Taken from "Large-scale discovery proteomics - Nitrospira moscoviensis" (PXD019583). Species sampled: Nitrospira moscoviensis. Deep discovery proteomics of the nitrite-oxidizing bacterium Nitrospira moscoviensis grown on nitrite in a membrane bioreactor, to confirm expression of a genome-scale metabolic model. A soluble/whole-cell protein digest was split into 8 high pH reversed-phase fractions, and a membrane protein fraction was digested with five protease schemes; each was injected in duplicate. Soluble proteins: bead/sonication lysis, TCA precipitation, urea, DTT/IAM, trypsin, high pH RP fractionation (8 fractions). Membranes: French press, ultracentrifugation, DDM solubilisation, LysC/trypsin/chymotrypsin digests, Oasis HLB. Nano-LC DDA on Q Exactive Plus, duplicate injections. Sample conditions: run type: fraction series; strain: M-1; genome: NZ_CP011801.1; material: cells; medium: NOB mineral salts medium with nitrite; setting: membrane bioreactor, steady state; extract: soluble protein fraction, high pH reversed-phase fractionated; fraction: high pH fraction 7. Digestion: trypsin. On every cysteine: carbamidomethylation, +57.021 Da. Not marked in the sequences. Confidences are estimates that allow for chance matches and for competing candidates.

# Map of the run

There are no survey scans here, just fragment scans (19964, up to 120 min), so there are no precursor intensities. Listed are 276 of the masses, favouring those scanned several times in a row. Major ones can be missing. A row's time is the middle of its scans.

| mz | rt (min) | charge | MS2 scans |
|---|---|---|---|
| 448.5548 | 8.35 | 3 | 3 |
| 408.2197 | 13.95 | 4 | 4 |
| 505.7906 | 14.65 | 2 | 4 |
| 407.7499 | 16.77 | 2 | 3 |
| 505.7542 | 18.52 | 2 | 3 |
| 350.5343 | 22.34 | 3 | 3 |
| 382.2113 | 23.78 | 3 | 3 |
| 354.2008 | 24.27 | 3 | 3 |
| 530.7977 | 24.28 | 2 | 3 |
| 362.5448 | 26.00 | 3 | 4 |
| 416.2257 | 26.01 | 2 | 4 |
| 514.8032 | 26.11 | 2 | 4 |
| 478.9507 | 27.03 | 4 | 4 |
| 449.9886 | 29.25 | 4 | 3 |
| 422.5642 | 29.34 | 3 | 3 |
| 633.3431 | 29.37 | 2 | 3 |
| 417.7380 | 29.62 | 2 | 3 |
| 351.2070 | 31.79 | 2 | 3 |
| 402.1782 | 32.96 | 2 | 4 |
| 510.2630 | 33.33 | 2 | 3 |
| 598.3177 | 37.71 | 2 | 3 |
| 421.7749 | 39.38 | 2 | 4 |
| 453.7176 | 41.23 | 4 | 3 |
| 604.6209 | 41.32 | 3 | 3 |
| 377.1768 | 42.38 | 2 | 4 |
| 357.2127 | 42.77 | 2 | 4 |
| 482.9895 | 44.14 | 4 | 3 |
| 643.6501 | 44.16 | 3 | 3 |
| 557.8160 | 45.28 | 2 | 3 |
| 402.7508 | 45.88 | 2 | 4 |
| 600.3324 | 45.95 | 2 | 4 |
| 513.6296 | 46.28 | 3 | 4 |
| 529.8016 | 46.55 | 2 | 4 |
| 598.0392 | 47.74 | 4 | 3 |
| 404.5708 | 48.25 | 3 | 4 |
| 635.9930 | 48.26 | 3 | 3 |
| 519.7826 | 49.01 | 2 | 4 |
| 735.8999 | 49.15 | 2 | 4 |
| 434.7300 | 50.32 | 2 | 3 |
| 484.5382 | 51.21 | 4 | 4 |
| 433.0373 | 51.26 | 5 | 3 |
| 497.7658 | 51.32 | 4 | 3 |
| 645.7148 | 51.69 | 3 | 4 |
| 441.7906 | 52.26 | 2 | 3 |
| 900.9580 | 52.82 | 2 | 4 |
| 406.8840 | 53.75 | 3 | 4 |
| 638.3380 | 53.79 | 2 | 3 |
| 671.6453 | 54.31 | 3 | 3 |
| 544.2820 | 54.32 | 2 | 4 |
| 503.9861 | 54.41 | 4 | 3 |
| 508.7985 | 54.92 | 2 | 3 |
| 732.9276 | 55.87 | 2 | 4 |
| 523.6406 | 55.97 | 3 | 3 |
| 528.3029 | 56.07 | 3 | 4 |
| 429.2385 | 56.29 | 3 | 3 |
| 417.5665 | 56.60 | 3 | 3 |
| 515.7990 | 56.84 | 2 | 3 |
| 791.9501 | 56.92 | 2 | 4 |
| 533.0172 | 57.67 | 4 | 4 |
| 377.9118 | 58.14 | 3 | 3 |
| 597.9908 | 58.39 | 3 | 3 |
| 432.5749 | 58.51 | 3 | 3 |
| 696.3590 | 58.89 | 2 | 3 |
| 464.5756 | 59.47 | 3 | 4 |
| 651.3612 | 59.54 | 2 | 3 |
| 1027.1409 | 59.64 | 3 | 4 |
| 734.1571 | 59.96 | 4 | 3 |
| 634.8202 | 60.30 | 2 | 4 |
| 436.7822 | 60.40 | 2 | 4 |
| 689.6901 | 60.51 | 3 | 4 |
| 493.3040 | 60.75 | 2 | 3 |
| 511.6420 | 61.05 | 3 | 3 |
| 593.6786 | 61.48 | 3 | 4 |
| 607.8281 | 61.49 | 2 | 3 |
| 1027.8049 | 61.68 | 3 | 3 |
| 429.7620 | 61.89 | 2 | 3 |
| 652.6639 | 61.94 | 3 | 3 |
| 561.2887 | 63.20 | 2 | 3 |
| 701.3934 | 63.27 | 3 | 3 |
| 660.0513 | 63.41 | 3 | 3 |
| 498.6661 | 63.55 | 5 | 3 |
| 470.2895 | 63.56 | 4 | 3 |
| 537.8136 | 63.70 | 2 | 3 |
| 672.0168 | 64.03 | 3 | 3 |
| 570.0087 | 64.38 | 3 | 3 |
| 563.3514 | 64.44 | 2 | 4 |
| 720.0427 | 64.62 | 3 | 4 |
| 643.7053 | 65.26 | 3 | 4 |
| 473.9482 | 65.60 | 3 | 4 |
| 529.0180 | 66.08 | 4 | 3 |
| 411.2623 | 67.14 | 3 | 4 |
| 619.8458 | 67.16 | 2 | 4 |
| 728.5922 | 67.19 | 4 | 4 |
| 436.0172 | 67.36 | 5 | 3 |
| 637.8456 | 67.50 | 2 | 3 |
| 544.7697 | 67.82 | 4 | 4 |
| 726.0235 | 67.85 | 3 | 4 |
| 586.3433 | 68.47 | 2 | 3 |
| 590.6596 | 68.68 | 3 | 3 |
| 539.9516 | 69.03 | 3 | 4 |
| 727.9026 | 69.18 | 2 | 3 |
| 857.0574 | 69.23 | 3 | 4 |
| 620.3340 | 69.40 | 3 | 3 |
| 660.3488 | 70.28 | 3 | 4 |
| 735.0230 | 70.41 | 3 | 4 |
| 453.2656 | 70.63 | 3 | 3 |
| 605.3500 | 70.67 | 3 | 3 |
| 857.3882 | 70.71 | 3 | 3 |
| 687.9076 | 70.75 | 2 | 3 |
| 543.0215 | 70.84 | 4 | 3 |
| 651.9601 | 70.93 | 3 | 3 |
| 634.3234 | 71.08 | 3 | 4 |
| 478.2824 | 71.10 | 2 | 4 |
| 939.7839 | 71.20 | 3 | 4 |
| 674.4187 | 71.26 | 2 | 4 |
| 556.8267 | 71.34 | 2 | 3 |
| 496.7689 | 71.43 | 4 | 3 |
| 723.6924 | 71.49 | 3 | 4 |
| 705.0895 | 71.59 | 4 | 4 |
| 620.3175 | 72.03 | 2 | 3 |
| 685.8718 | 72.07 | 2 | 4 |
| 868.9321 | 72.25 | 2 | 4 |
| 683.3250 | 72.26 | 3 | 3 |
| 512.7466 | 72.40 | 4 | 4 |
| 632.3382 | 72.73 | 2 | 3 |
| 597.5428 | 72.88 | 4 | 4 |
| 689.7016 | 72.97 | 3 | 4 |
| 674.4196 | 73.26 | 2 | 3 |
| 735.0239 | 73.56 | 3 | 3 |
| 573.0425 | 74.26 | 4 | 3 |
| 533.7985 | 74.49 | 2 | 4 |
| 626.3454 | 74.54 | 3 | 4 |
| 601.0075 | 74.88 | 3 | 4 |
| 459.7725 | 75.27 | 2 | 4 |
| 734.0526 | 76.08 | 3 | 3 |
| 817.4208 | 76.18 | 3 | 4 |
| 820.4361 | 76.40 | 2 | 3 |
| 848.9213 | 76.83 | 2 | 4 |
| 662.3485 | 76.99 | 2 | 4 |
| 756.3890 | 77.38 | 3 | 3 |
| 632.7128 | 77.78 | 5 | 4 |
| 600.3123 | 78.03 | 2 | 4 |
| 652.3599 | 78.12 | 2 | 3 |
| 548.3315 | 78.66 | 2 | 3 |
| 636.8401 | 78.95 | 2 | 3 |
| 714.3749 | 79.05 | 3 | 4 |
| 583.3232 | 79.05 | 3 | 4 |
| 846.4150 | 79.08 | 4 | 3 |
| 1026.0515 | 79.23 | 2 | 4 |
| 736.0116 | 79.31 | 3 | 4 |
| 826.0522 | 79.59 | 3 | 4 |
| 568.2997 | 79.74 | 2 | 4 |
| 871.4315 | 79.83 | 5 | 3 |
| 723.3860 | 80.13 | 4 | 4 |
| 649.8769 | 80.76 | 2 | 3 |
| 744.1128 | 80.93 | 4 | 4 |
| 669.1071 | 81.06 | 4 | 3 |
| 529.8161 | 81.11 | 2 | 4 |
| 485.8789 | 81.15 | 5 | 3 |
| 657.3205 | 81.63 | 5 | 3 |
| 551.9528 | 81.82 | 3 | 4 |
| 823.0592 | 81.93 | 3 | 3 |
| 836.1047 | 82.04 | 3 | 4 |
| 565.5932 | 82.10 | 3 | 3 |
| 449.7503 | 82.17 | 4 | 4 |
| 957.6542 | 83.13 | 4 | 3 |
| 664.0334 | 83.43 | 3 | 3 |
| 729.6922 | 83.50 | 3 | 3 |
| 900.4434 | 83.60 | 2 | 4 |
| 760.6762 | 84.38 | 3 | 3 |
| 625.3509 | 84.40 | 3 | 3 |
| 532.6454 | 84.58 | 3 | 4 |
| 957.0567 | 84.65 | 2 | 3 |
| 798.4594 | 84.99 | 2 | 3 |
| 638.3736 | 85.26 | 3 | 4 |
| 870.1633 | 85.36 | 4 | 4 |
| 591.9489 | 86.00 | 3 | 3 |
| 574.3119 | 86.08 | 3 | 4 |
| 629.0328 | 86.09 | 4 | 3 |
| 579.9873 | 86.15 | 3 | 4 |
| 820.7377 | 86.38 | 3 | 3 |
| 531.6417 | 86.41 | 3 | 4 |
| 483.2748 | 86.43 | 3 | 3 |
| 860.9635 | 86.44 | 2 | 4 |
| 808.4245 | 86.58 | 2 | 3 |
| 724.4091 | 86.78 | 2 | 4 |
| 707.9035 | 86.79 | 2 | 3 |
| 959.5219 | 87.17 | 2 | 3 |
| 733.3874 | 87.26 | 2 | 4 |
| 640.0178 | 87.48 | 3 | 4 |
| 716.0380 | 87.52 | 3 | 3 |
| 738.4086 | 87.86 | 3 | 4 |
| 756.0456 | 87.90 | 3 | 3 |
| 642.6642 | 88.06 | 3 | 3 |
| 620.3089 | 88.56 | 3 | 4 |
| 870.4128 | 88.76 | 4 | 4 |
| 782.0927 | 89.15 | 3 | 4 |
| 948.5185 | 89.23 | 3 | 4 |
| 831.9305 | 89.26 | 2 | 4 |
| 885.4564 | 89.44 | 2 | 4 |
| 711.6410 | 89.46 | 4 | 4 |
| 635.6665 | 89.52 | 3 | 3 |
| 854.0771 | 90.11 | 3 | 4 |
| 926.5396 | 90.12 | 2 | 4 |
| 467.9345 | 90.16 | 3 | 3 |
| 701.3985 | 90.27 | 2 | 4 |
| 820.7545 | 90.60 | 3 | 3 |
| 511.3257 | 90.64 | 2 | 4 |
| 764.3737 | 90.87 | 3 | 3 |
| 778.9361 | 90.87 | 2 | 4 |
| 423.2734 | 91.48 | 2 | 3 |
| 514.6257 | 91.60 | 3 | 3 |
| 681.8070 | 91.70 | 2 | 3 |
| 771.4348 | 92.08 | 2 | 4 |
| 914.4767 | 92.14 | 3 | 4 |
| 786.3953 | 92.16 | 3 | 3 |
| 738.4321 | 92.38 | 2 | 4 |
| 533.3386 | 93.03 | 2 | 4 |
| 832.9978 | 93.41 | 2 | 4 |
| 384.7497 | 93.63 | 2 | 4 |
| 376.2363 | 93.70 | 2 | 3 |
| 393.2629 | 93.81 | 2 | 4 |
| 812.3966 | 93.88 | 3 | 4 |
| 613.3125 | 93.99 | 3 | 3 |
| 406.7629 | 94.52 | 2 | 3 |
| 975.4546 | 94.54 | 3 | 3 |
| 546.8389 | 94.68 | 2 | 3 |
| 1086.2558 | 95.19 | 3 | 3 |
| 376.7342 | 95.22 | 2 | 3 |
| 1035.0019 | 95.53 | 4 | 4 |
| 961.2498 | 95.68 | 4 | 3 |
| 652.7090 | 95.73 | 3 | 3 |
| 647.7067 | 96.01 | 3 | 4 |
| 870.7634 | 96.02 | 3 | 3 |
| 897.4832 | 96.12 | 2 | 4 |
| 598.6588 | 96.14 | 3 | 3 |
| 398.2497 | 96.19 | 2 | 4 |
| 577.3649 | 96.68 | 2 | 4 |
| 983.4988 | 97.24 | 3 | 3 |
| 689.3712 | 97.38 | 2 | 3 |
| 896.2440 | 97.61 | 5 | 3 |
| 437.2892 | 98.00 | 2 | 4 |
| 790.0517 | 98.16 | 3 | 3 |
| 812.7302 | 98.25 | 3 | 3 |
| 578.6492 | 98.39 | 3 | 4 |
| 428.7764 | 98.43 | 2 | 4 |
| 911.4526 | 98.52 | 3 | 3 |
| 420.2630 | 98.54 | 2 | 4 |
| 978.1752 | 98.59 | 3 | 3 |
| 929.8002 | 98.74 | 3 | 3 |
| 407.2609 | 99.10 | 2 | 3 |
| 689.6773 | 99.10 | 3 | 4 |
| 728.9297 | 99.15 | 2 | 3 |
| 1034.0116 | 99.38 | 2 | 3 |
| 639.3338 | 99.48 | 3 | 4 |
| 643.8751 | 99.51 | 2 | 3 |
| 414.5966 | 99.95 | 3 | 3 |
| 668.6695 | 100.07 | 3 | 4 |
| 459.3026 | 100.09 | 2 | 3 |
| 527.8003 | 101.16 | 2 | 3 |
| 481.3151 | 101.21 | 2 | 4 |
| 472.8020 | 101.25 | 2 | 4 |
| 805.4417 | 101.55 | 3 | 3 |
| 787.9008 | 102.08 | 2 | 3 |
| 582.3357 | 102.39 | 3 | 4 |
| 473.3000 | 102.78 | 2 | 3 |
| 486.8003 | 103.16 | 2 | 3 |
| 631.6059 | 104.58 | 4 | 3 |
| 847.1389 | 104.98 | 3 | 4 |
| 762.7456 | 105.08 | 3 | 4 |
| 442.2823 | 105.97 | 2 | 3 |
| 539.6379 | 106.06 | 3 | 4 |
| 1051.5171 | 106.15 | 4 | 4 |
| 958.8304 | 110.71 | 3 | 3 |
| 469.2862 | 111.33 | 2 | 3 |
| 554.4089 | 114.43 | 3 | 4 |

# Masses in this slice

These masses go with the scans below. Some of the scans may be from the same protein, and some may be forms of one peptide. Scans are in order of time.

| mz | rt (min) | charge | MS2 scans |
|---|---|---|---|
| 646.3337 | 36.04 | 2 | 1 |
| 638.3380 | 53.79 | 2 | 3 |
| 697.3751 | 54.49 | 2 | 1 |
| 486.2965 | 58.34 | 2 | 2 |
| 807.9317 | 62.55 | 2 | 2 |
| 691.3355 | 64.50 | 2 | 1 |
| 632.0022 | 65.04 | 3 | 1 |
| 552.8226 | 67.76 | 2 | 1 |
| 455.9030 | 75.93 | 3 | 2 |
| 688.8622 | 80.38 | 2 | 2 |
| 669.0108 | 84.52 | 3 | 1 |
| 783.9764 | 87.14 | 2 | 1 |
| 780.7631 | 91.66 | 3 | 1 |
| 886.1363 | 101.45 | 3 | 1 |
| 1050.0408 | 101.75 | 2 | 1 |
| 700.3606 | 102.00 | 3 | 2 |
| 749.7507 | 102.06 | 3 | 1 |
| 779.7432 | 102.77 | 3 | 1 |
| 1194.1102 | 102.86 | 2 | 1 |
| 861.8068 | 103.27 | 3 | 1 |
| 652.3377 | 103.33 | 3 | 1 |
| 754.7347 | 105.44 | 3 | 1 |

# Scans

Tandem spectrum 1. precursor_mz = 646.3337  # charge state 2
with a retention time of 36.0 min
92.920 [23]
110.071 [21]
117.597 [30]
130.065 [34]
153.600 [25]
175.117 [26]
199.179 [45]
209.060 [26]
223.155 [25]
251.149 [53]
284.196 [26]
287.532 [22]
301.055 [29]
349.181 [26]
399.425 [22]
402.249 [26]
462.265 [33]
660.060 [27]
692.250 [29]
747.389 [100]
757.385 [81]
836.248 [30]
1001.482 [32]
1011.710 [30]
Proposed sequence: LLGM[+15.9949]NPSTLSSR (prob. 0.90)
Protein: DNA-binding protein Fis / transcriptional regulator, Fis family (NITMOv2_0458, A0A0K2G7P6)
Annotation: 747.389 is y7; 199.179 is a2; 462.265 is y4; 284.196 is b3; 349.181 is y3; 175.117 is y1

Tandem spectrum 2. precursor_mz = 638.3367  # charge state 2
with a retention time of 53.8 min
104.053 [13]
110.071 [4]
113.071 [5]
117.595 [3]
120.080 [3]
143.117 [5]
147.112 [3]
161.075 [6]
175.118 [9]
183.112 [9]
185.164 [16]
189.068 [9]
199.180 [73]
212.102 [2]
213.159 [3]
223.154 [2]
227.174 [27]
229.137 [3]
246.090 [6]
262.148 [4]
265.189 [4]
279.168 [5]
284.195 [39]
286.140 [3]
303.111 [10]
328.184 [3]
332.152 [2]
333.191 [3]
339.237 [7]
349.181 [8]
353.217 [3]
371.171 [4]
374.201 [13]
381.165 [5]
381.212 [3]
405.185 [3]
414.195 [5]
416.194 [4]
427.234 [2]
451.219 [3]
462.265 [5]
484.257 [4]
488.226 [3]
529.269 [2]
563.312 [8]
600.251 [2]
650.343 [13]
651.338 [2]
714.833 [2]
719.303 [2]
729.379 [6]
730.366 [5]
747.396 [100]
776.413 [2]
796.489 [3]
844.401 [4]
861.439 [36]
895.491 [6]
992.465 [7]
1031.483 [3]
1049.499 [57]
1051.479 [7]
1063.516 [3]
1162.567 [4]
Compared with scan 1, the neutral mass is about 15.99 Da lighter. Recurring here: scan 1's b3, y1, y3, y4 and y7.
Proposed sequence: LLGMNPSTLSSR (prob. 0.99)
Protein: DNA-binding protein Fis / transcriptional regulator, Fis family (NITMOv2_0458, A0A0K2G7P6)
Annotation: 747.396 is y7; 199.180 is a2; 1049.499 is y10; 284.195 is b3; 861.439 is y8; 227.174 is b2; 650.343 is y6; 374.201 is y7++; 104.053 is imm(M); 303.111 is internal GMN; 175.118 is y1; 189.068 is internal GM; 349.181 is y3; 563.312 is y5; 729.379 is y7-H2O; 246.090 is internal MN; 161.075 is internal GM-CO; 730.366 is y7-NH3; 462.265 is y4; 416.194 is internal LGMN; 262.148 is y2; 1031.483 is y10-H2O; 488.226 is y9-NH3++; 286.140 is internal PST; 212.102 is internal NP; 332.152 is y3-NH3

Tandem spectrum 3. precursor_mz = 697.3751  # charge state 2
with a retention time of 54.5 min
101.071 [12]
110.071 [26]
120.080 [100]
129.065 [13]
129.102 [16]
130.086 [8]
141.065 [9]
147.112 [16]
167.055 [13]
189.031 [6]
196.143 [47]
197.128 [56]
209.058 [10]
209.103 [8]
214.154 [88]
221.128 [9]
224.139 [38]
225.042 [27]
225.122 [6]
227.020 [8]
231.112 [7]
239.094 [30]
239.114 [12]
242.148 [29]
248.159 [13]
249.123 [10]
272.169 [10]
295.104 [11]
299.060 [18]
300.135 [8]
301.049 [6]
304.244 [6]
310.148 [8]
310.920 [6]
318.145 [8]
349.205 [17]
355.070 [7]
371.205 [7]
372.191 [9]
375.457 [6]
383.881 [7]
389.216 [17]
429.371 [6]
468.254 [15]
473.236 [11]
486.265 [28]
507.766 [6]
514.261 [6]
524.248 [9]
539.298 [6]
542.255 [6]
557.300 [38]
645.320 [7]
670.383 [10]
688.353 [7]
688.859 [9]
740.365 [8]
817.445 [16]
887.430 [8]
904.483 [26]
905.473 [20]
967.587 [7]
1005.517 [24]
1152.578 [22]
Proposed sequence: QLFTSFIAHTTK (prob. 0.99)
Protein: Putative Regulatory protein, FmdB family (NITMOv2_3832, A0A0K2GH04)
Annotation: 120.080 is imm(F); 214.154 is a2; 224.139 is b2-H2O; 557.300 is y5; 242.148 is b2; 486.265 is y4; 904.483 is y8; 110.071 is imm(H); 1005.517 is y9; 1152.578 is y10; 389.216 is b3; 349.205 is y3; 817.445 is y7; 129.102 is y1-H2O; 147.112 is y1; 468.254 is y4-H2O; 248.159 is y2; 101.071 is a1; 239.114 is internal HT; 473.236 is b4-NH3; 249.123 is internal FT; 670.383 is y6; 221.128 is internal FT-CO; 372.191 is b3-NH3; 688.859 is parent-NH3++; 310.148 is internal AHT; 209.103 is internal AH; 130.086 is y1-NH3; 231.112 is internal FT-H2O; 371.205 is b3-H2O; 225.122 is b2-NH3; 514.261 is b9-H2O++; 539.298 is y5-H2O

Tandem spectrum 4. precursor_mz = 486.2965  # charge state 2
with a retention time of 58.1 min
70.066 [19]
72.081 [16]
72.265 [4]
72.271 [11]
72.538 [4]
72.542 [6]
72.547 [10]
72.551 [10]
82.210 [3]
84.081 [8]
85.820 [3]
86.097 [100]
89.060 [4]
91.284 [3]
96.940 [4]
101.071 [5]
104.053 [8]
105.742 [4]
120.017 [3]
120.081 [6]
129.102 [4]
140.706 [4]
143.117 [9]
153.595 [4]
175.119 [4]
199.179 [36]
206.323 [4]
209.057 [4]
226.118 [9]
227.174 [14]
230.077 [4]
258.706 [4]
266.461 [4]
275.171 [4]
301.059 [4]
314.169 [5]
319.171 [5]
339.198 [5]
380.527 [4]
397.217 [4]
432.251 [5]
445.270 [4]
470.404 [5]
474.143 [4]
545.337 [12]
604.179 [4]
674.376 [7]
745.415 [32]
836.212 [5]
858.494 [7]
Proposed sequence: ILAELLGSR (prob. 0.99)
Protein: threonine-phosphate decarboxylase (cobD, A0A0K2GBD4)
Annotation: 86.097 is imm(L/I); 199.179 is a2; 745.415 is y7; 227.174 is b2; 545.337 is y5; 674.376 is y6; 858.494 is y8; 432.251 is y4; 319.171 is y3; 314.169 is internal LAE; 175.119 is y1

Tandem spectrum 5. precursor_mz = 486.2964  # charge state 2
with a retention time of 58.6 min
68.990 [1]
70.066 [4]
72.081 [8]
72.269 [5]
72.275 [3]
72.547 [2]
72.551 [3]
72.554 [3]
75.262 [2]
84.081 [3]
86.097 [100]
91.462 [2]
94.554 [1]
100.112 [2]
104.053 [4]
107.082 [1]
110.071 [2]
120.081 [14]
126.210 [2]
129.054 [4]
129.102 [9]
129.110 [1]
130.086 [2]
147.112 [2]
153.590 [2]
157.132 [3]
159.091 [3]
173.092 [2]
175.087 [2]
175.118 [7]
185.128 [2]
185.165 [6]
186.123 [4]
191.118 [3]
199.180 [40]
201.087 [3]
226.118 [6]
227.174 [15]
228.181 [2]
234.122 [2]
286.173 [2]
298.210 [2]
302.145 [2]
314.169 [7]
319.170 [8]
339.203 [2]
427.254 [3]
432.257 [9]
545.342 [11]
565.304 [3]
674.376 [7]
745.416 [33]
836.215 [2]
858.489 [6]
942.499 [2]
Same precursor as scan 4 and at about the same time. Shared peaks include scan 4's b2, y1, y3, y4, y5, y6, y7 and y8.
Proposed sequence: ILAELLGSR (prob. 0.99)
Protein: threonine-phosphate decarboxylase (cobD, A0A0K2GBD4)
Annotation: 86.097 is imm(L/I); 199.180 is a2; 745.416 is y7; 227.174 is b2; 545.342 is y5; 432.257 is y4; 319.170 is y3; 314.169 is internal LAE; 175.118 is y1; 674.376 is y6; 858.489 is y8; 427.254 is b4; 201.087 is internal AE; 157.132 is internal LA-CO; 298.210 is b3; 173.092 is internal AE-CO; 185.128 is internal LA; 302.145 is y3-NH3

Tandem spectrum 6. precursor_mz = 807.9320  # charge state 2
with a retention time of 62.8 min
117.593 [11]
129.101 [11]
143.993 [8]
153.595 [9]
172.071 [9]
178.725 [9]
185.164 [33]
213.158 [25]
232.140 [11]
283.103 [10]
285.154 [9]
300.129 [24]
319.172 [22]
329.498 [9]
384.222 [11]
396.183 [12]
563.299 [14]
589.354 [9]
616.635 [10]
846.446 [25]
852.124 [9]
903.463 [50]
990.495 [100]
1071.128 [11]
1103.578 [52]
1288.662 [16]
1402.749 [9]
Proposed sequence: VLNGQLSGPSVLMSGR (prob. 0.99)
Protein: SCP2 domain-containing protein (NITMOv2_0591, A0A0K2G8V3)
Annotation: 990.495 is y10; 1103.578 is y11; 903.463 is y9; 185.164 is a2; 846.446 is y8; 213.158 is b2; 300.129 is internal NGQ; 319.172 is y3; 1288.662 is y13; 563.299 is y5; 232.140 is y2; 384.222 is b4; 285.154 is internal LNG; 172.071 is internal NG

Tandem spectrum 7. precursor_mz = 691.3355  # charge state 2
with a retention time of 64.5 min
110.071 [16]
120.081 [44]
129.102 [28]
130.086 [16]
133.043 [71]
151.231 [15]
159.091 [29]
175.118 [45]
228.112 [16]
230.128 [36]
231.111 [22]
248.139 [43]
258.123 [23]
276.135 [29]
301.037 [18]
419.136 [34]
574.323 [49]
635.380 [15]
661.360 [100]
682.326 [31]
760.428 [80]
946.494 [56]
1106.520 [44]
Proposed sequence: QFCWVSGGLTAR (prob. 0.99)
Protein: DNA-binding protein Fis / transcriptional regulator, Fis family (NITMOv2_0458, A0A0K2G7P6)
Annotation: 661.360 is y7; 760.428 is y8; 133.043 is imm(C(cam)); 946.494 is y9; 574.323 is y6; 175.118 is y1; 120.081 is imm(F); 1106.520 is y10; 248.139 is a2; 419.136 is b3-NH3; 682.326 is parent-H2O++; 276.135 is b2; 159.091 is imm(W); 258.123 is b2-H2O

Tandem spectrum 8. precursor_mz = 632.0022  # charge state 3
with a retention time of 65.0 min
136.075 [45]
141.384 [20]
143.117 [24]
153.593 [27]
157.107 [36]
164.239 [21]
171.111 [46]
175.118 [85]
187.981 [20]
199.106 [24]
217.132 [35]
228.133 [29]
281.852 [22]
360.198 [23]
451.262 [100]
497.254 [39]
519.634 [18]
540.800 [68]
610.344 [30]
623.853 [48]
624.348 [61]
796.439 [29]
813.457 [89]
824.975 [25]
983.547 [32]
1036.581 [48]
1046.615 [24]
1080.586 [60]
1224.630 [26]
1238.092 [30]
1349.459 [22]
Proposed sequence: LNPTPFGSPPYLIHANR (prob. 0.99)
Protein: Protein nucleotidyltransferase YdiU (ydiU, A0A0K2GK34)
Annotation: 175.118 is y1; 540.800 is y9++; 624.348 is internal PYLIH; 1080.586 is y9; 136.075 is imm(Y); 497.254 is y4; 157.107 is y1-H2O; 983.547 is y8; 610.344 is y5; 228.133 is b2; 1224.630 is y11; 360.198 is y3

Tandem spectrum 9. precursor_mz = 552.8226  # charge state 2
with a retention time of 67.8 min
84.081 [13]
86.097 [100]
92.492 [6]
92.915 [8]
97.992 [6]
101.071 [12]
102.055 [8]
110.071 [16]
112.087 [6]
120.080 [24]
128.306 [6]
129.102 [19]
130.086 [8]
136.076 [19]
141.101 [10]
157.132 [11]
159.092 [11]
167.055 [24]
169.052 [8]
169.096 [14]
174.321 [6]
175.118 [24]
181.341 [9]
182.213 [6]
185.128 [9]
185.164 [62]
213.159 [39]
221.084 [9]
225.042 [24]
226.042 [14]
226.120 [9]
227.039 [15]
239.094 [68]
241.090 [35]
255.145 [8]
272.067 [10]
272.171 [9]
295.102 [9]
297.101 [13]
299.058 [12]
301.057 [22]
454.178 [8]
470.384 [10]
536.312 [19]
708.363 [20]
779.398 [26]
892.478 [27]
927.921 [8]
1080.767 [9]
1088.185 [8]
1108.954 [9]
Proposed sequence: LVLAGDTLFR (prob. 0.99)
Protein: Putative Hydrolase, beta-lactamase-like (NITMOv2_3709, A0A0K2GGN3)
Annotation: 86.097 is imm(L/I); 185.164 is a2; 213.159 is b2; 892.478 is y8; 779.398 is y7; 175.118 is y1; 120.080 is imm(F); 708.363 is y6; 536.312 is y4; 112.087 is imm(R-NH3)

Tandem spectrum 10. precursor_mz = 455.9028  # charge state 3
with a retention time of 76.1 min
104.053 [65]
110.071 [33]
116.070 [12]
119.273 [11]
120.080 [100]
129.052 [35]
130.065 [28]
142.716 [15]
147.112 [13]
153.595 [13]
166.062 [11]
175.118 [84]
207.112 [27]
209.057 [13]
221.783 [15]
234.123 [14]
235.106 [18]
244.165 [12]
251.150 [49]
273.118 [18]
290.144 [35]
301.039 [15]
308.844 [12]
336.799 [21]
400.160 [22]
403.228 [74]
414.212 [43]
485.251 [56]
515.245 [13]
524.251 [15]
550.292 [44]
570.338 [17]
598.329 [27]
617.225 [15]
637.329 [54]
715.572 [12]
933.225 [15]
Proposed sequence: LHYALMSFLDR (prob. 0.99)
Protein: Putative restriction endonuclease domain-containing protein (NITMOv2_3269, A0A0K2GFC9)
Annotation: 120.080 is imm(F); 175.118 is y1; 403.228 is y3; 104.053 is imm(M); 485.251 is b4; 637.329 is y5; 251.150 is b2; 550.292 is y4; 414.212 is b3; 290.144 is y2; 110.071 is imm(H); 207.112 is internal YA-CO; 598.329 is b5; 235.106 is internal YA; 273.118 is y2-NH3; 570.338 is a5; 234.123 is b4-H2O++

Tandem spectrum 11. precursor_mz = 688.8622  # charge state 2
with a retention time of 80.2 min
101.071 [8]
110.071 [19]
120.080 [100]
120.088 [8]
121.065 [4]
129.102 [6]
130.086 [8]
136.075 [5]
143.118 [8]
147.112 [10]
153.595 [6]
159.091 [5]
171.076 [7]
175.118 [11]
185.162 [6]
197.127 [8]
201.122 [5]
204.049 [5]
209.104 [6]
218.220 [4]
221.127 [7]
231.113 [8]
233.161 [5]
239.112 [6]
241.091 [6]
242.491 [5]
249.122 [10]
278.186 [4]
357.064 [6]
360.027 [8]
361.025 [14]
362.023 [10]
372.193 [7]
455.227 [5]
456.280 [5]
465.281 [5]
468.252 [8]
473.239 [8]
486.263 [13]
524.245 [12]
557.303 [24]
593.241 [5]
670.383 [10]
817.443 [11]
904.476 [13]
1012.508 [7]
Relative to scan 3, this peptide measures about 17.03 Da lighter. Shared peaks include scan 3's y1, y4, y5, y6, y7 and y8. Moved by the same mass: that scan's b3 to 372.193.
Proposed sequence: [-17.0265]-QLFTSFIAHTTK (prob. 0.99)
Protein: Putative Regulatory protein, FmdB family (NITMOv2_3832, A0A0K2GH04)
Annotation: 120.080 is imm(F); 557.303 is y5; 110.071 is imm(H); 486.263 is y4; 904.476 is y8; 817.443 is y7; 147.112 is y1; 670.383 is y6; 249.122 is internal FT; 130.086 is y1-NH3; 197.127 is a2; 473.239 is b4; 101.071 is imm(Q); 468.252 is y4-H2O; 231.113 is internal FT-H2O; 372.193 is b3; 221.127 is internal FT-CO; 239.112 is internal HT; 129.102 is y1-H2O; 455.227 is b4-H2O

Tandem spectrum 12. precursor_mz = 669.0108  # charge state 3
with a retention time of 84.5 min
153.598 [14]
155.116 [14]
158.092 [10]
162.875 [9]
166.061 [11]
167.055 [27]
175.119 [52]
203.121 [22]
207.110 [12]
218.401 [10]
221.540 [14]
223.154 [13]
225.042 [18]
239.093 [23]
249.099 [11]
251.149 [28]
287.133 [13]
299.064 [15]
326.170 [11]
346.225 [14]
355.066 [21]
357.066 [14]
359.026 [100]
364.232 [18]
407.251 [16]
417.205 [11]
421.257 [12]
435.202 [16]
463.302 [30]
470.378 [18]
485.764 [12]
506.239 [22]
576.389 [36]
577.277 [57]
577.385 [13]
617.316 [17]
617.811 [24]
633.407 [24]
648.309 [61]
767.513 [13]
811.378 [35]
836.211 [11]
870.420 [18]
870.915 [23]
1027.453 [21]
Proposed sequence: HLLVIGPTFSEYAAAMER (prob. 0.99)
Protein: threonine-phosphate decarboxylase (cobD, A0A0K2GBD4)
Annotation: 648.309 is y6; 577.277 is y5; 175.119 is y1; 576.389 is b5; 811.378 is y7; 463.302 is b4; 251.149 is b2; 633.407 is b6; 506.239 is y4; 1027.453 is y9; 364.232 is b3; 435.202 is y3; 407.251 is b8-H2O++; 346.225 is b3-H2O; 223.154 is a2; 287.133 is y2-NH3; 158.092 is y1-NH3

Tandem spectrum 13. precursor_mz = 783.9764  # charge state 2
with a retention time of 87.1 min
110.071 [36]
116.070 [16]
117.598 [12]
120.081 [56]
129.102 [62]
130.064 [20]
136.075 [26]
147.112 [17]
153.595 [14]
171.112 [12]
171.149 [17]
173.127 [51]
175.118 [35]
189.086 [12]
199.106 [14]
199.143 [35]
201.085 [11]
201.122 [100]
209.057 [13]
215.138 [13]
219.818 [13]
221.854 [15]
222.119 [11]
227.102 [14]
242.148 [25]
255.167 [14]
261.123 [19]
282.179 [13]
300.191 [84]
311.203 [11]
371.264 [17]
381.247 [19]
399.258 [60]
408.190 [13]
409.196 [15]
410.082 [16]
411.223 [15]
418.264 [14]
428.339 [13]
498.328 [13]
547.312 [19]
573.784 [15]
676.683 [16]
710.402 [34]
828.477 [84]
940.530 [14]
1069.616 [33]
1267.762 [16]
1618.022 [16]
Proposed sequence: SLVVVLQPLAESALK (prob. 0.99)
Protein: Replication-associated recombination protein A (NITMOv2_4058, A0A0K2GIL3)
Annotation: 201.122 is b2; 300.191 is b3; 828.477 is y8; 129.102 is y1-H2O; 399.258 is b4; 173.127 is a2; 199.143 is internal VV; 1069.616 is y10; 242.148 is internal LQ; 381.247 is b4-H2O; 547.312 is y5; 147.112 is y1; 171.149 is internal VV-CO; 371.264 is a4; 1267.762 is y12; 411.223 is internal PLAE; 418.264 is y4; 498.328 is b5; 282.179 is b3-H2O; 201.085 is internal AE

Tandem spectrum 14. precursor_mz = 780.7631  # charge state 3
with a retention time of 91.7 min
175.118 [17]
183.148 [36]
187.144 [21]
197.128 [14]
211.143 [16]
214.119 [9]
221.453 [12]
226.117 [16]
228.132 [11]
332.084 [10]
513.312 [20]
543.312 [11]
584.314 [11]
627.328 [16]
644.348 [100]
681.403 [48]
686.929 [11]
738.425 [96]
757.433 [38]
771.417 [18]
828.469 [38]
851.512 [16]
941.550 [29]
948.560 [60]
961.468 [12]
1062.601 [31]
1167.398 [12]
Proposed sequence: SVDKLIDFSASINPLGPAPGALR picked at isotope +2 (prob. 0.90)
Protein: threonine-phosphate decarboxylase (cobD, A0A0K2GBD4)
Annotation: 738.425 is y8; 948.560 is y10; 681.403 is y7; 183.148 is internal PL-CO; 1062.601 is y11; 513.312 is y5; 771.417 is b7; 175.118 is y1; 851.512 is y9; 211.143 is internal PL; 226.117 is internal GPA; 543.312 is b5; 228.132 is internal IN

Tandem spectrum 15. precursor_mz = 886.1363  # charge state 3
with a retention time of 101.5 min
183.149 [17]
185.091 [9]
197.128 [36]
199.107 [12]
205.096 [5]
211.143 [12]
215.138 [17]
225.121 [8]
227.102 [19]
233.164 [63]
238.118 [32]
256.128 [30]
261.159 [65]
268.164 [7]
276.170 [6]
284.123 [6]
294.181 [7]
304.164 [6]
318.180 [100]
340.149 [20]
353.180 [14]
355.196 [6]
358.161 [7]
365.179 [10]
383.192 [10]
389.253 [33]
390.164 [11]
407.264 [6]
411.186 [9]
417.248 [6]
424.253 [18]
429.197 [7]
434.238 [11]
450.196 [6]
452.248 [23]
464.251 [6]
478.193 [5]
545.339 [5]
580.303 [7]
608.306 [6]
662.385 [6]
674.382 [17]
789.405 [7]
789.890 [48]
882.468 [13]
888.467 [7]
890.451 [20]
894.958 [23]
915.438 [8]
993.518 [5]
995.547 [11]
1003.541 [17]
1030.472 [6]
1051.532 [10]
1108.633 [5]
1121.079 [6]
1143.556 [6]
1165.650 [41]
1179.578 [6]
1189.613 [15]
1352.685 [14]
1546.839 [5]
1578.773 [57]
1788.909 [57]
Proposed sequence: LFGVPSAPVPLPEYWLTDEEKLR (prob. 0.99)
Protein: Putative Hydrolase, beta-lactamase-like (NITMOv2_3709, A0A0K2GGN3)
Annotation: 318.180 is b3; 261.159 is b2; 233.164 is a2; 1788.909 is y14; 1578.773 is y12; 789.890 is y12++; 197.128 is internal VP; 389.253 is a4; 238.118 is internal PSA-H2O; 256.128 is internal PSA; 894.958 is y14++; 452.248 is internal PSAPV; 890.451 is y7; 227.102 is internal PE; 674.382 is y5; 215.138 is internal LT; 1003.541 is y8; 183.149 is internal PL-CO; 1189.613 is y9; 1352.685 is y10; 353.180 is internal PSAP; 199.107 is internal PE-CO; 211.143 is internal PL; 390.164 is internal PEY; 185.091 is internal PS; 789.405 is y6; 294.181 is internal PVP; 268.164 is internal APV; 304.164 is internal FGV; 407.264 is internal PVPL; 355.196 is internal VPSA; 417.248 is b4; 545.339 is y4; 205.096 is internal FG
Likely co-fragmented peptide: EIDAM[+15.9949]PVWQMYLVHFQDYDLDTTHQICR (4+, m/z 885.90): 358.161 is b3; 429.197 is b4; 915.438 is y7; 1030.472 is y8; 1143.556 is y9

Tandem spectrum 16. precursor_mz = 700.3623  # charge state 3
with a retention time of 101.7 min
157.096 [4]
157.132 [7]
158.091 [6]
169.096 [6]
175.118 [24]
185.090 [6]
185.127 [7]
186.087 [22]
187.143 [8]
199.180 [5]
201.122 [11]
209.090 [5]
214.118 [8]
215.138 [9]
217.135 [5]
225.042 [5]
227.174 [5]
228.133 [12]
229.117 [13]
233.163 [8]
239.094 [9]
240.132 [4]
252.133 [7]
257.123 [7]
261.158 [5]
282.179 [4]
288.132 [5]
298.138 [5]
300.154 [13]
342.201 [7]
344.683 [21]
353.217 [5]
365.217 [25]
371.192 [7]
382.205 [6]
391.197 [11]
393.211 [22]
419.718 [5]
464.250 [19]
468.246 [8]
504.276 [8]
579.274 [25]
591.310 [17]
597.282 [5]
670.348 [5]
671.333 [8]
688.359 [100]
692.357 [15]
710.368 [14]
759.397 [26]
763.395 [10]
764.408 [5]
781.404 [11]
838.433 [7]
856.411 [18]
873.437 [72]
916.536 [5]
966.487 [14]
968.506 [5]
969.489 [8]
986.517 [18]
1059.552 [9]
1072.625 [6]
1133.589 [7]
Proposed sequence: EPALADLAGQFLNAPSLSER (prob. 0.99)
Protein: Polymerase nucleotidyl transferase domain-containing protein (NITMOv2_1696, A0A0K2GAX1)
Annotation: 688.359 is y6; 873.437 is y8; 759.397 is y7; 579.274 is b6-H2O; 175.118 is y1; 393.211 is b4-H2O; 186.087 is internal GQ; 344.683 is y6++; 464.250 is b5-H2O; 986.517 is y9; 856.411 is y8-NH3; 591.310 is y5; 692.357 is b7-H2O; 710.368 is b7; 966.487 is b10; 300.154 is internal LAD; 229.117 is internal DL; 228.133 is internal LN; 201.122 is internal SL; 781.404 is b8; 391.197 is y3; 763.395 is b8-H2O; 233.163 is internal FL-CO; 468.246 is internal PALAD; 671.333 is y6-NH3; 969.489 is y9-NH3; 504.276 is y4; 185.127 is internal AL; 257.123 is internal AGQ; 371.192 is y7-H2O++; 157.132 is internal AL-CO; 838.433 is b9; 1133.589 is y10; 158.091 is y1-NH3; 169.096 is internal PA; 185.090 is internal PS; 670.348 is y6-H2O; 353.217 is internal PALA; 209.090 is b2-H2O; 298.138 is b3; 597.282 is b6; 261.158 is internal FL; 968.506 is y9-H2O; 282.179 is internal PAL; 157.096 is internal PS-CO

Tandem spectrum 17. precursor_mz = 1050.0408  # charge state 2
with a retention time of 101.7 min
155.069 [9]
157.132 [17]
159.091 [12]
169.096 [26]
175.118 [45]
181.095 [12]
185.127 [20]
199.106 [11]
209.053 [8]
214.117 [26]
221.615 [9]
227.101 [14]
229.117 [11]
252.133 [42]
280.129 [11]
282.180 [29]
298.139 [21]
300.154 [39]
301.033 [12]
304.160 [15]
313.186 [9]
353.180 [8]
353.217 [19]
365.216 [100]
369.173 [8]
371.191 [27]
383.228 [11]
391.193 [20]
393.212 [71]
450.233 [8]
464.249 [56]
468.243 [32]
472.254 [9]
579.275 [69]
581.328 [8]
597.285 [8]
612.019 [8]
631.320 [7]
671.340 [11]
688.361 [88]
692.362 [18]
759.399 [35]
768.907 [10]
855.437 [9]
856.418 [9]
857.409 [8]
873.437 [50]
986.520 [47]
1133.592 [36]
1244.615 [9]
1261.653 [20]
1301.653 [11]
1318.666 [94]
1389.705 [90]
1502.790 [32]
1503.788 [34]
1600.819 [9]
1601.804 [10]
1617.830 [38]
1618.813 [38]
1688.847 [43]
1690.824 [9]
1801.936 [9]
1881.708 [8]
The same neutral mass as scan 16, in a different charge state and at about the same time. The peaks in common include scan 16's b6, y1, y3, y6, y7, y8, y9 and y10.
Proposed sequence: EPALADLAGQFLNAPSLSER (prob. 0.99)
Protein: Polymerase nucleotidyl transferase domain-containing protein (NITMOv2_1696, A0A0K2GAX1)
Annotation: 1318.666 is y12; 1389.705 is y13; 688.361 is y6; 393.212 is b4-H2O; 579.275 is b6-H2O; 464.249 is b5-H2O; 873.437 is y8; 986.520 is y9; 175.118 is y1; 1688.847 is y16; 300.154 is internal LAD; 1617.830 is y15; 1133.592 is y10; 759.399 is y7; 1503.788 is y14 iso1; 468.243 is internal PALAD; 1502.790 is y14; 282.180 is internal PAL; 371.191 is internal ALAD; 169.096 is internal PA; 298.139 is b3; 391.193 is y3; 1261.653 is y11; 185.127 is internal AL; 353.217 is internal PALA; 692.362 is b7-H2O; 157.132 is internal AL-CO; 304.160 is y2; 227.101 is b2; 671.340 is y6-NH3; 199.106 is a2; 280.129 is b3-H2O; 1301.653 is y12-NH3; 229.117 is internal DL; 856.418 is y8-NH3; 1801.936 is y17; 855.437 is y8-H2O; 1244.615 is y11-NH3; 581.328 is internal PALADL; 597.285 is b6; 631.320 is y11++

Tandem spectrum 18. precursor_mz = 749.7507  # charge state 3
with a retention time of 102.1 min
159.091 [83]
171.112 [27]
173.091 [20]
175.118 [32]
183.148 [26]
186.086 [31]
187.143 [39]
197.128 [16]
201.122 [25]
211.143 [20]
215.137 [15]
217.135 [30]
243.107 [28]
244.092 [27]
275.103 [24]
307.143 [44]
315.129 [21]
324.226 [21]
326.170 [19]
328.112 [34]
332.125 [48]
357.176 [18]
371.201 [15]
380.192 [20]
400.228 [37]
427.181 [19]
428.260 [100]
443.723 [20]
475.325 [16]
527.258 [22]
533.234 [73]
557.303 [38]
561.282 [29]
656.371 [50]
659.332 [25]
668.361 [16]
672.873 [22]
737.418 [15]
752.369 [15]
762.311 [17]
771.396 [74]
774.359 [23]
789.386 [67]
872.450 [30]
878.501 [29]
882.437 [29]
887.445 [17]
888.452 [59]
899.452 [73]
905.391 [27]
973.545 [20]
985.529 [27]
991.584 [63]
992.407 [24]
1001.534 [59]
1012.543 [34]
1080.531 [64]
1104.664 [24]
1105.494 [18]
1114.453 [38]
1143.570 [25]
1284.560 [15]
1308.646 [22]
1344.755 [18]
Proposed sequence: LKPDDVPLLIMLQDVEPVGR (prob. 0.99)
Protein: Gamma-butyrobetaine hydroxylase-like N-terminal domain-containing protein (NITMOv2_3423, A0A0K2GFS4)
Annotation: 428.260 is y4; 771.396 is y7; 899.452 is y8; 991.584 is b9; 656.371 is y6; 557.303 is y5; 328.112 is internal PDD; 1012.543 is y9; 175.118 is y1; 878.501 is b8; 882.437 is y8-NH3; 1143.570 is y10; 1104.664 is b10; 324.226 is internal PLL; 427.181 is internal PDDV; 326.170 is b6-NH3++; 357.176 is internal LQD; 668.361 is b6
Likely co-fragmented peptide: HIYFPLDAAISLMDMQPAGR (3+, m/z 749.37): 400.228 is y4; 561.282 is b4; 659.332 is y6; 774.359 is y7; 905.391 is y8

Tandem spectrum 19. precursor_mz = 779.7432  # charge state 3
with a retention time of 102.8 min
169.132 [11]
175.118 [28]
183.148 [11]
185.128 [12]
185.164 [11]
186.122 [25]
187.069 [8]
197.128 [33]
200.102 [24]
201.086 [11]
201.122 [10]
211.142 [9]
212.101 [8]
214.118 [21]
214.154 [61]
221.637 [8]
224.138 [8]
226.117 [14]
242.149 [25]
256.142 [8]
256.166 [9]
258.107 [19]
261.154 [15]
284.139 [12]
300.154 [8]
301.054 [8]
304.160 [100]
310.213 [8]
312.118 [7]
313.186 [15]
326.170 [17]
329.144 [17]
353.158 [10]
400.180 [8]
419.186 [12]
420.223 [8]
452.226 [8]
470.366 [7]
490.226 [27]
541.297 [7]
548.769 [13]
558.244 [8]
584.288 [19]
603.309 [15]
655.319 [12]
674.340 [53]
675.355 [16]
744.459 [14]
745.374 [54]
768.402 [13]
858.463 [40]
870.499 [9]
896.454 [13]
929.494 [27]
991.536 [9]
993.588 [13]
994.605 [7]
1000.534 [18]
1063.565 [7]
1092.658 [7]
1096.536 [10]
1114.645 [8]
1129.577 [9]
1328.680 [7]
Proposed sequence: QIPWSVNALAQEAALAALADER (prob. 0.99)
Protein: threonine-phosphate decarboxylase (cobD, A0A0K2GBD4)
Annotation: 304.160 is y2; 214.154 is a2; 745.374 is y7; 674.340 is y6; 858.463 is y8; 175.118 is y1; 929.494 is y9; 490.226 is y4; 242.149 is b2; 186.122 is internal VN-CO; 200.102 is internal AQ; 214.118 is internal VN; 258.107 is internal QE; 1000.534 is y10; 329.144 is internal AQE; 603.309 is y5; 313.186 is internal LAQ; 896.454 is b8; 655.319 is internal PWSVNA; 284.139 is internal PW; 419.186 is y3; 185.128 is internal AL; 183.148 is internal IP-CO; 201.086 is internal EA; 211.142 is internal IP; 1129.577 is y11; 991.536 is b9-H2O; 256.166 is internal ALA; 256.142 is internal PW-CO; 224.138 is b2-H2O; 400.180 is internal AQEA; 187.069 is internal AD; 300.154 is internal LAD; 1328.680 is y13; 1063.565 is b10-NH3

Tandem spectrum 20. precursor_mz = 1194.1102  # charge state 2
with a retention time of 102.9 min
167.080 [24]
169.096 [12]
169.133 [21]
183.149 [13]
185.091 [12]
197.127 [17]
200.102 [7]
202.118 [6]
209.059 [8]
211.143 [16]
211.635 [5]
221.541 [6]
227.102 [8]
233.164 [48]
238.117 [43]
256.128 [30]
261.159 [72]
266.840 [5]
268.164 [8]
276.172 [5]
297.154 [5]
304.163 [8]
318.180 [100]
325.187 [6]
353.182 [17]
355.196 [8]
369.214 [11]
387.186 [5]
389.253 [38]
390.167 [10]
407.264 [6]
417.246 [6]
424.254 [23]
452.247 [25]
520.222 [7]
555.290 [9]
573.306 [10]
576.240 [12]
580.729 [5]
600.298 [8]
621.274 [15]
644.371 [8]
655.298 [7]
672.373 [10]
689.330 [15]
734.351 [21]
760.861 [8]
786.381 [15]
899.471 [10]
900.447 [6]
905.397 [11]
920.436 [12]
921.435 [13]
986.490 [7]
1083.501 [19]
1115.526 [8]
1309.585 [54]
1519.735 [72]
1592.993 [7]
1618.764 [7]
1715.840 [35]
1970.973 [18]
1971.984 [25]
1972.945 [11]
Relative to scan 15, this peptide measures about 269.18 Da lighter. Recurring here: scan 15's b2, b3 and b4. Shifted by that mass: scan 15's y6 to 520.222 (y4 here), y7 to 621.274 (y5 here), y8 to 734.351 (y6 here), y9 to 920.436 (y7 here), y10 to 1083.501 (y8 here).
Proposed sequence: LFGVPSAPVPLPEYWLTDEEK (prob. 0.99)
Protein: Putative Hydrolase, beta-lactamase-like (NITMOv2_3709, A0A0K2GGN3)
Annotation: 318.180 is b3; 1519.735 is y12; 261.159 is b2; 1309.585 is y10; 233.164 is a2; 238.117 is internal PSA-H2O; 389.253 is a4; 1715.840 is y14; 256.128 is internal PSA; 1971.984 is y17 iso1; 452.247 is internal PSAPV; 167.080 is internal PS-H2O; 169.133 is internal VP-CO; 734.351 is y6; 1083.501 is y8; 1970.973 is y17; 197.127 is internal VP; 353.182 is internal PSAP; 211.143 is internal PL; 786.381 is internal PLPEYW; 689.330 is internal PEYWL; 621.274 is y5; 921.435 is y7 iso1; 183.149 is internal PL-CO; 169.096 is internal AP; 576.240 is internal PEYW; 185.091 is internal PS; 920.436 is y7; 390.167 is internal PEY; 672.373 is b7; 600.298 is internal PLPEY; 227.102 is internal PE; 355.196 is internal VPSA; 268.164 is internal APV; 304.163 is internal FGV; 644.371 is a7; 520.222 is y4; 655.298 is y10++; 417.246 is b4; 407.264 is internal PVPL; 387.186 is y3-H2O

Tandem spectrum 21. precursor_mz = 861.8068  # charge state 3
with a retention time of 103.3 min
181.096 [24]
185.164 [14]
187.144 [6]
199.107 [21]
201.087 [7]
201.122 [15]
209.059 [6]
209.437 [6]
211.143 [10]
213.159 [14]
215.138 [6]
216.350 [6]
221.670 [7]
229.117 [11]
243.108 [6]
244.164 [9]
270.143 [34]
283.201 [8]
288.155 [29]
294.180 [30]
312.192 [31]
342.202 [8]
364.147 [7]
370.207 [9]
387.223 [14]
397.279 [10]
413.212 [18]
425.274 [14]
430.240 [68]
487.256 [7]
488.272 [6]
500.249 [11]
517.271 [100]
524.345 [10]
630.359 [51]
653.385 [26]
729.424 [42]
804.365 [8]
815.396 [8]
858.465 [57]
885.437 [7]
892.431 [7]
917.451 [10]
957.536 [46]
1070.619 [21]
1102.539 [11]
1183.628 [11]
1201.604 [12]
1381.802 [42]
Proposed sequence: SSIVTDSNIQGVPTLLVEVLSPGTR picked at isotope +1 (prob. 0.99)
Protein: Putative restriction endonuclease domain-containing protein (NITMOv2_3269, A0A0K2GFC9)
Annotation: 517.271 is y5; 430.240 is y4; 858.465 is y8; 630.359 is y6; 957.536 is y9; 1381.802 is y13; 729.424 is y7; 270.143 is b3-H2O; 312.192 is internal PTL; 294.180 is internal PTL-H2O; 288.155 is b3; 653.385 is internal PTLLVE; 181.096 is internal PT-H2O; 199.107 is internal PT; 1070.619 is y10; 413.212 is y4-NH3; 201.122 is internal SI; 213.159 is internal IV; 185.164 is internal IV-CO; 425.274 is internal PTLL; 387.223 is b4; 1201.604 is b12; 229.117 is internal VE; 1102.539 is b11; 500.249 is y5-NH3; 524.345 is internal PTLLV; 917.451 is b9; 804.365 is b8; 342.202 is internal LVE; 215.138 is internal TL; 488.272 is b5; 187.144 is internal TL-CO

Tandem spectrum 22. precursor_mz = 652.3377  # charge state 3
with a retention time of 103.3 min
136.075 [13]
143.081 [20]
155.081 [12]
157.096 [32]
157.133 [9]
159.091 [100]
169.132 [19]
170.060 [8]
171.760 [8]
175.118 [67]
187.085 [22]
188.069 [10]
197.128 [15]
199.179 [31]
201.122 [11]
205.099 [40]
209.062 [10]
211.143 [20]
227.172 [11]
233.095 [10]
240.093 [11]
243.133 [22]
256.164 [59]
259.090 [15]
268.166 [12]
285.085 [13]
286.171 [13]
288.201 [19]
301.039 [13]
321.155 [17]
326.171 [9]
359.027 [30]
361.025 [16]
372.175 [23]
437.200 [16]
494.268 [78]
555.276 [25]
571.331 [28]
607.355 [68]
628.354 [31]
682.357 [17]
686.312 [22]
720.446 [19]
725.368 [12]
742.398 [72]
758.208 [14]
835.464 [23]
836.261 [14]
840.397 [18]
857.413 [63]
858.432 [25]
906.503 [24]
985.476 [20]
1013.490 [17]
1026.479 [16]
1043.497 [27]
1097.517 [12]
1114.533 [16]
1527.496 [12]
Proposed sequence: AALIEELTAWDNGPWLR (prob. 0.99)
Protein: 4-alpha-glucanotransferase (malQ, A0A0K2G9G5)
Annotation: 159.091 is imm(W); 742.398 is y6; 175.118 is y1; 857.413 is y7; 256.164 is b3; 628.354 is y5; 199.179 is internal LI-CO; 571.331 is y4; 1043.497 is y8; 372.175 is internal IEE; 243.133 is internal IE; 143.081 is b2; 288.201 is y2; 840.397 is y7-NH3; 1114.533 is y9; 1026.479 is y8-NH3; 259.090 is internal EE; 286.171 is y4++; 1097.517 is y9-NH3; 725.368 is y6-NH3; 155.081 is internal GP; 227.172 is internal LI

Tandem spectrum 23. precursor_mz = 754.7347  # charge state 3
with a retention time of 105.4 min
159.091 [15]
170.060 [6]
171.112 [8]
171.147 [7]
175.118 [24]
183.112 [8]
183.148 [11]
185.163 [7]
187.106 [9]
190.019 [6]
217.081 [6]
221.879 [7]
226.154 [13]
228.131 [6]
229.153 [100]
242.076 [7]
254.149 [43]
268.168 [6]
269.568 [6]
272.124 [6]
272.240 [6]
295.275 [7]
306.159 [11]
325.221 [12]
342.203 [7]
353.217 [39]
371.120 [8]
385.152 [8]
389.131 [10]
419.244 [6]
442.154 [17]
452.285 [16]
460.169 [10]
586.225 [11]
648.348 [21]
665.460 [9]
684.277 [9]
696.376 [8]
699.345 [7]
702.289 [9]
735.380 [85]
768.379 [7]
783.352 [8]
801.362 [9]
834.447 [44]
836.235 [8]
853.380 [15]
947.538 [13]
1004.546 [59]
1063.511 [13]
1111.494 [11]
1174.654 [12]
Proposed sequence: unassigned

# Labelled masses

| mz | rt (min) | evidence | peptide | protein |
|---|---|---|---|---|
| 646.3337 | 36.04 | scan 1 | LLGM[+15.9949]NPSTLSSR | DNA-binding protein Fis / transcriptional regulator, Fis family (A0A0K2G7P6) |
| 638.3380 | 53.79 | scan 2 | LLGMNPSTLSSR | DNA-binding protein Fis / transcriptional regulator, Fis family (A0A0K2G7P6) |
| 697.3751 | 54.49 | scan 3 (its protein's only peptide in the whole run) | QLFTSFIAHTTK | Putative Regulatory protein, FmdB family (A0A0K2GH04) (rests on one peptide) |
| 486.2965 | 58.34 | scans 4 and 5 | ILAELLGSR | cobD |
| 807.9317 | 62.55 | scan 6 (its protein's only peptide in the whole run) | VLNGQLSGPSVLMSGR | SCP2 domain-containing protein (A0A0K2G8V3) (rests on one peptide) |
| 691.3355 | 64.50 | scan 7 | QFCWVSGGLTAR | DNA-binding protein Fis / transcriptional regulator, Fis family (A0A0K2G7P6) |
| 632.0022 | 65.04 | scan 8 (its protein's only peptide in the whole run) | LNPTPFGSPPYLIHANR | ydiU (rests on one peptide) |
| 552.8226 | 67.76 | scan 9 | LVLAGDTLFR | Putative Hydrolase, beta-lactamase-like (A0A0K2GGN3) |
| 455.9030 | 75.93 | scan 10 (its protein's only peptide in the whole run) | LHYALMSFLDR | Putative restriction endonuclease domain-containing protein (A0A0K2GFC9) (rests on one peptide) |
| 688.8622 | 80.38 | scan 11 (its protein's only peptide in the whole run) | [-17.0265]-QLFTSFIAHTTK | Putative Regulatory protein, FmdB family (A0A0K2GH04) (rests on one peptide) |
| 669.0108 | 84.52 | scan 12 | HLLVIGPTFSEYAAAMER | cobD |
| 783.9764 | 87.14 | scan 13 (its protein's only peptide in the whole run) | SLVVVLQPLAESALK | Replication-associated recombination protein A (A0A0K2GIL3) (rests on one peptide) |
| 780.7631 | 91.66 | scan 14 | SVDKLIDFSASINPLGPAPGALR picked at isotope +2 | cobD |
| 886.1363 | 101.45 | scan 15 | LFGVPSAPVPLPEYWLTDEEKLR | Putative Hydrolase, beta-lactamase-like (A0A0K2GGN3) |
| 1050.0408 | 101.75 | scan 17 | EPALADLAGQFLNAPSLSER | Polymerase nucleotidyl transferase domain-containing protein (A0A0K2GAX1) |
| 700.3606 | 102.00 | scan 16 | EPALADLAGQFLNAPSLSER | Polymerase nucleotidyl transferase domain-containing protein (A0A0K2GAX1) |
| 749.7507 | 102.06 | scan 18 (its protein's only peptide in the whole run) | LKPDDVPLLIMLQDVEPVGR | Gamma-butyrobetaine hydroxylase-like N-terminal domain-containing protein (A0A0K2GFS4) (rests on one peptide) |
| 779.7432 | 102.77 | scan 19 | QIPWSVNALAQEAALAALADER | cobD |
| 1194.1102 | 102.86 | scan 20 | LFGVPSAPVPLPEYWLTDEEK | Putative Hydrolase, beta-lactamase-like (A0A0K2GGN3) |
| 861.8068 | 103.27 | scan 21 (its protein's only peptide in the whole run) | SSIVTDSNIQGVPTLLVEVLSPGTR picked at isotope +1 | Putative restriction endonuclease domain-containing protein (A0A0K2GFC9) (rests on one peptide) |
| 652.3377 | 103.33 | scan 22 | AALIEELTAWDNGPWLR | malQ |
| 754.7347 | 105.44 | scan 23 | unassigned | - |

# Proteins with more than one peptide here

- Scans 1, 2 and 7: 2 peptides of DNA-binding protein Fis / transcriptional regulator, Fis family (NITMOv2_0458, A0A0K2G7P6). These scans cover residues 254-265 and 626-637 of its 647 residues.
- Scans 4, 5, 12, 14 and 19: 4 peptides of threonine-phosphate decarboxylase (cobD, A0A0K2GBD4). These scans cover residues 25-47, 102-119, 253-274 and 364-372 of its 372 residues.
- Scans 9, 15 and 20: 3 peptides of Putative Hydrolase, beta-lactamase-like (NITMOv2_3709, A0A0K2GGN3). These scans cover residues 98-120 and 148-157 of its 213 residues.
- Scans 10 and 21: 2 peptides of Putative restriction endonuclease domain-containing protein (NITMOv2_3269, A0A0K2GFC9). These scans cover residues 47-57 and 90-114 of its 184 residues.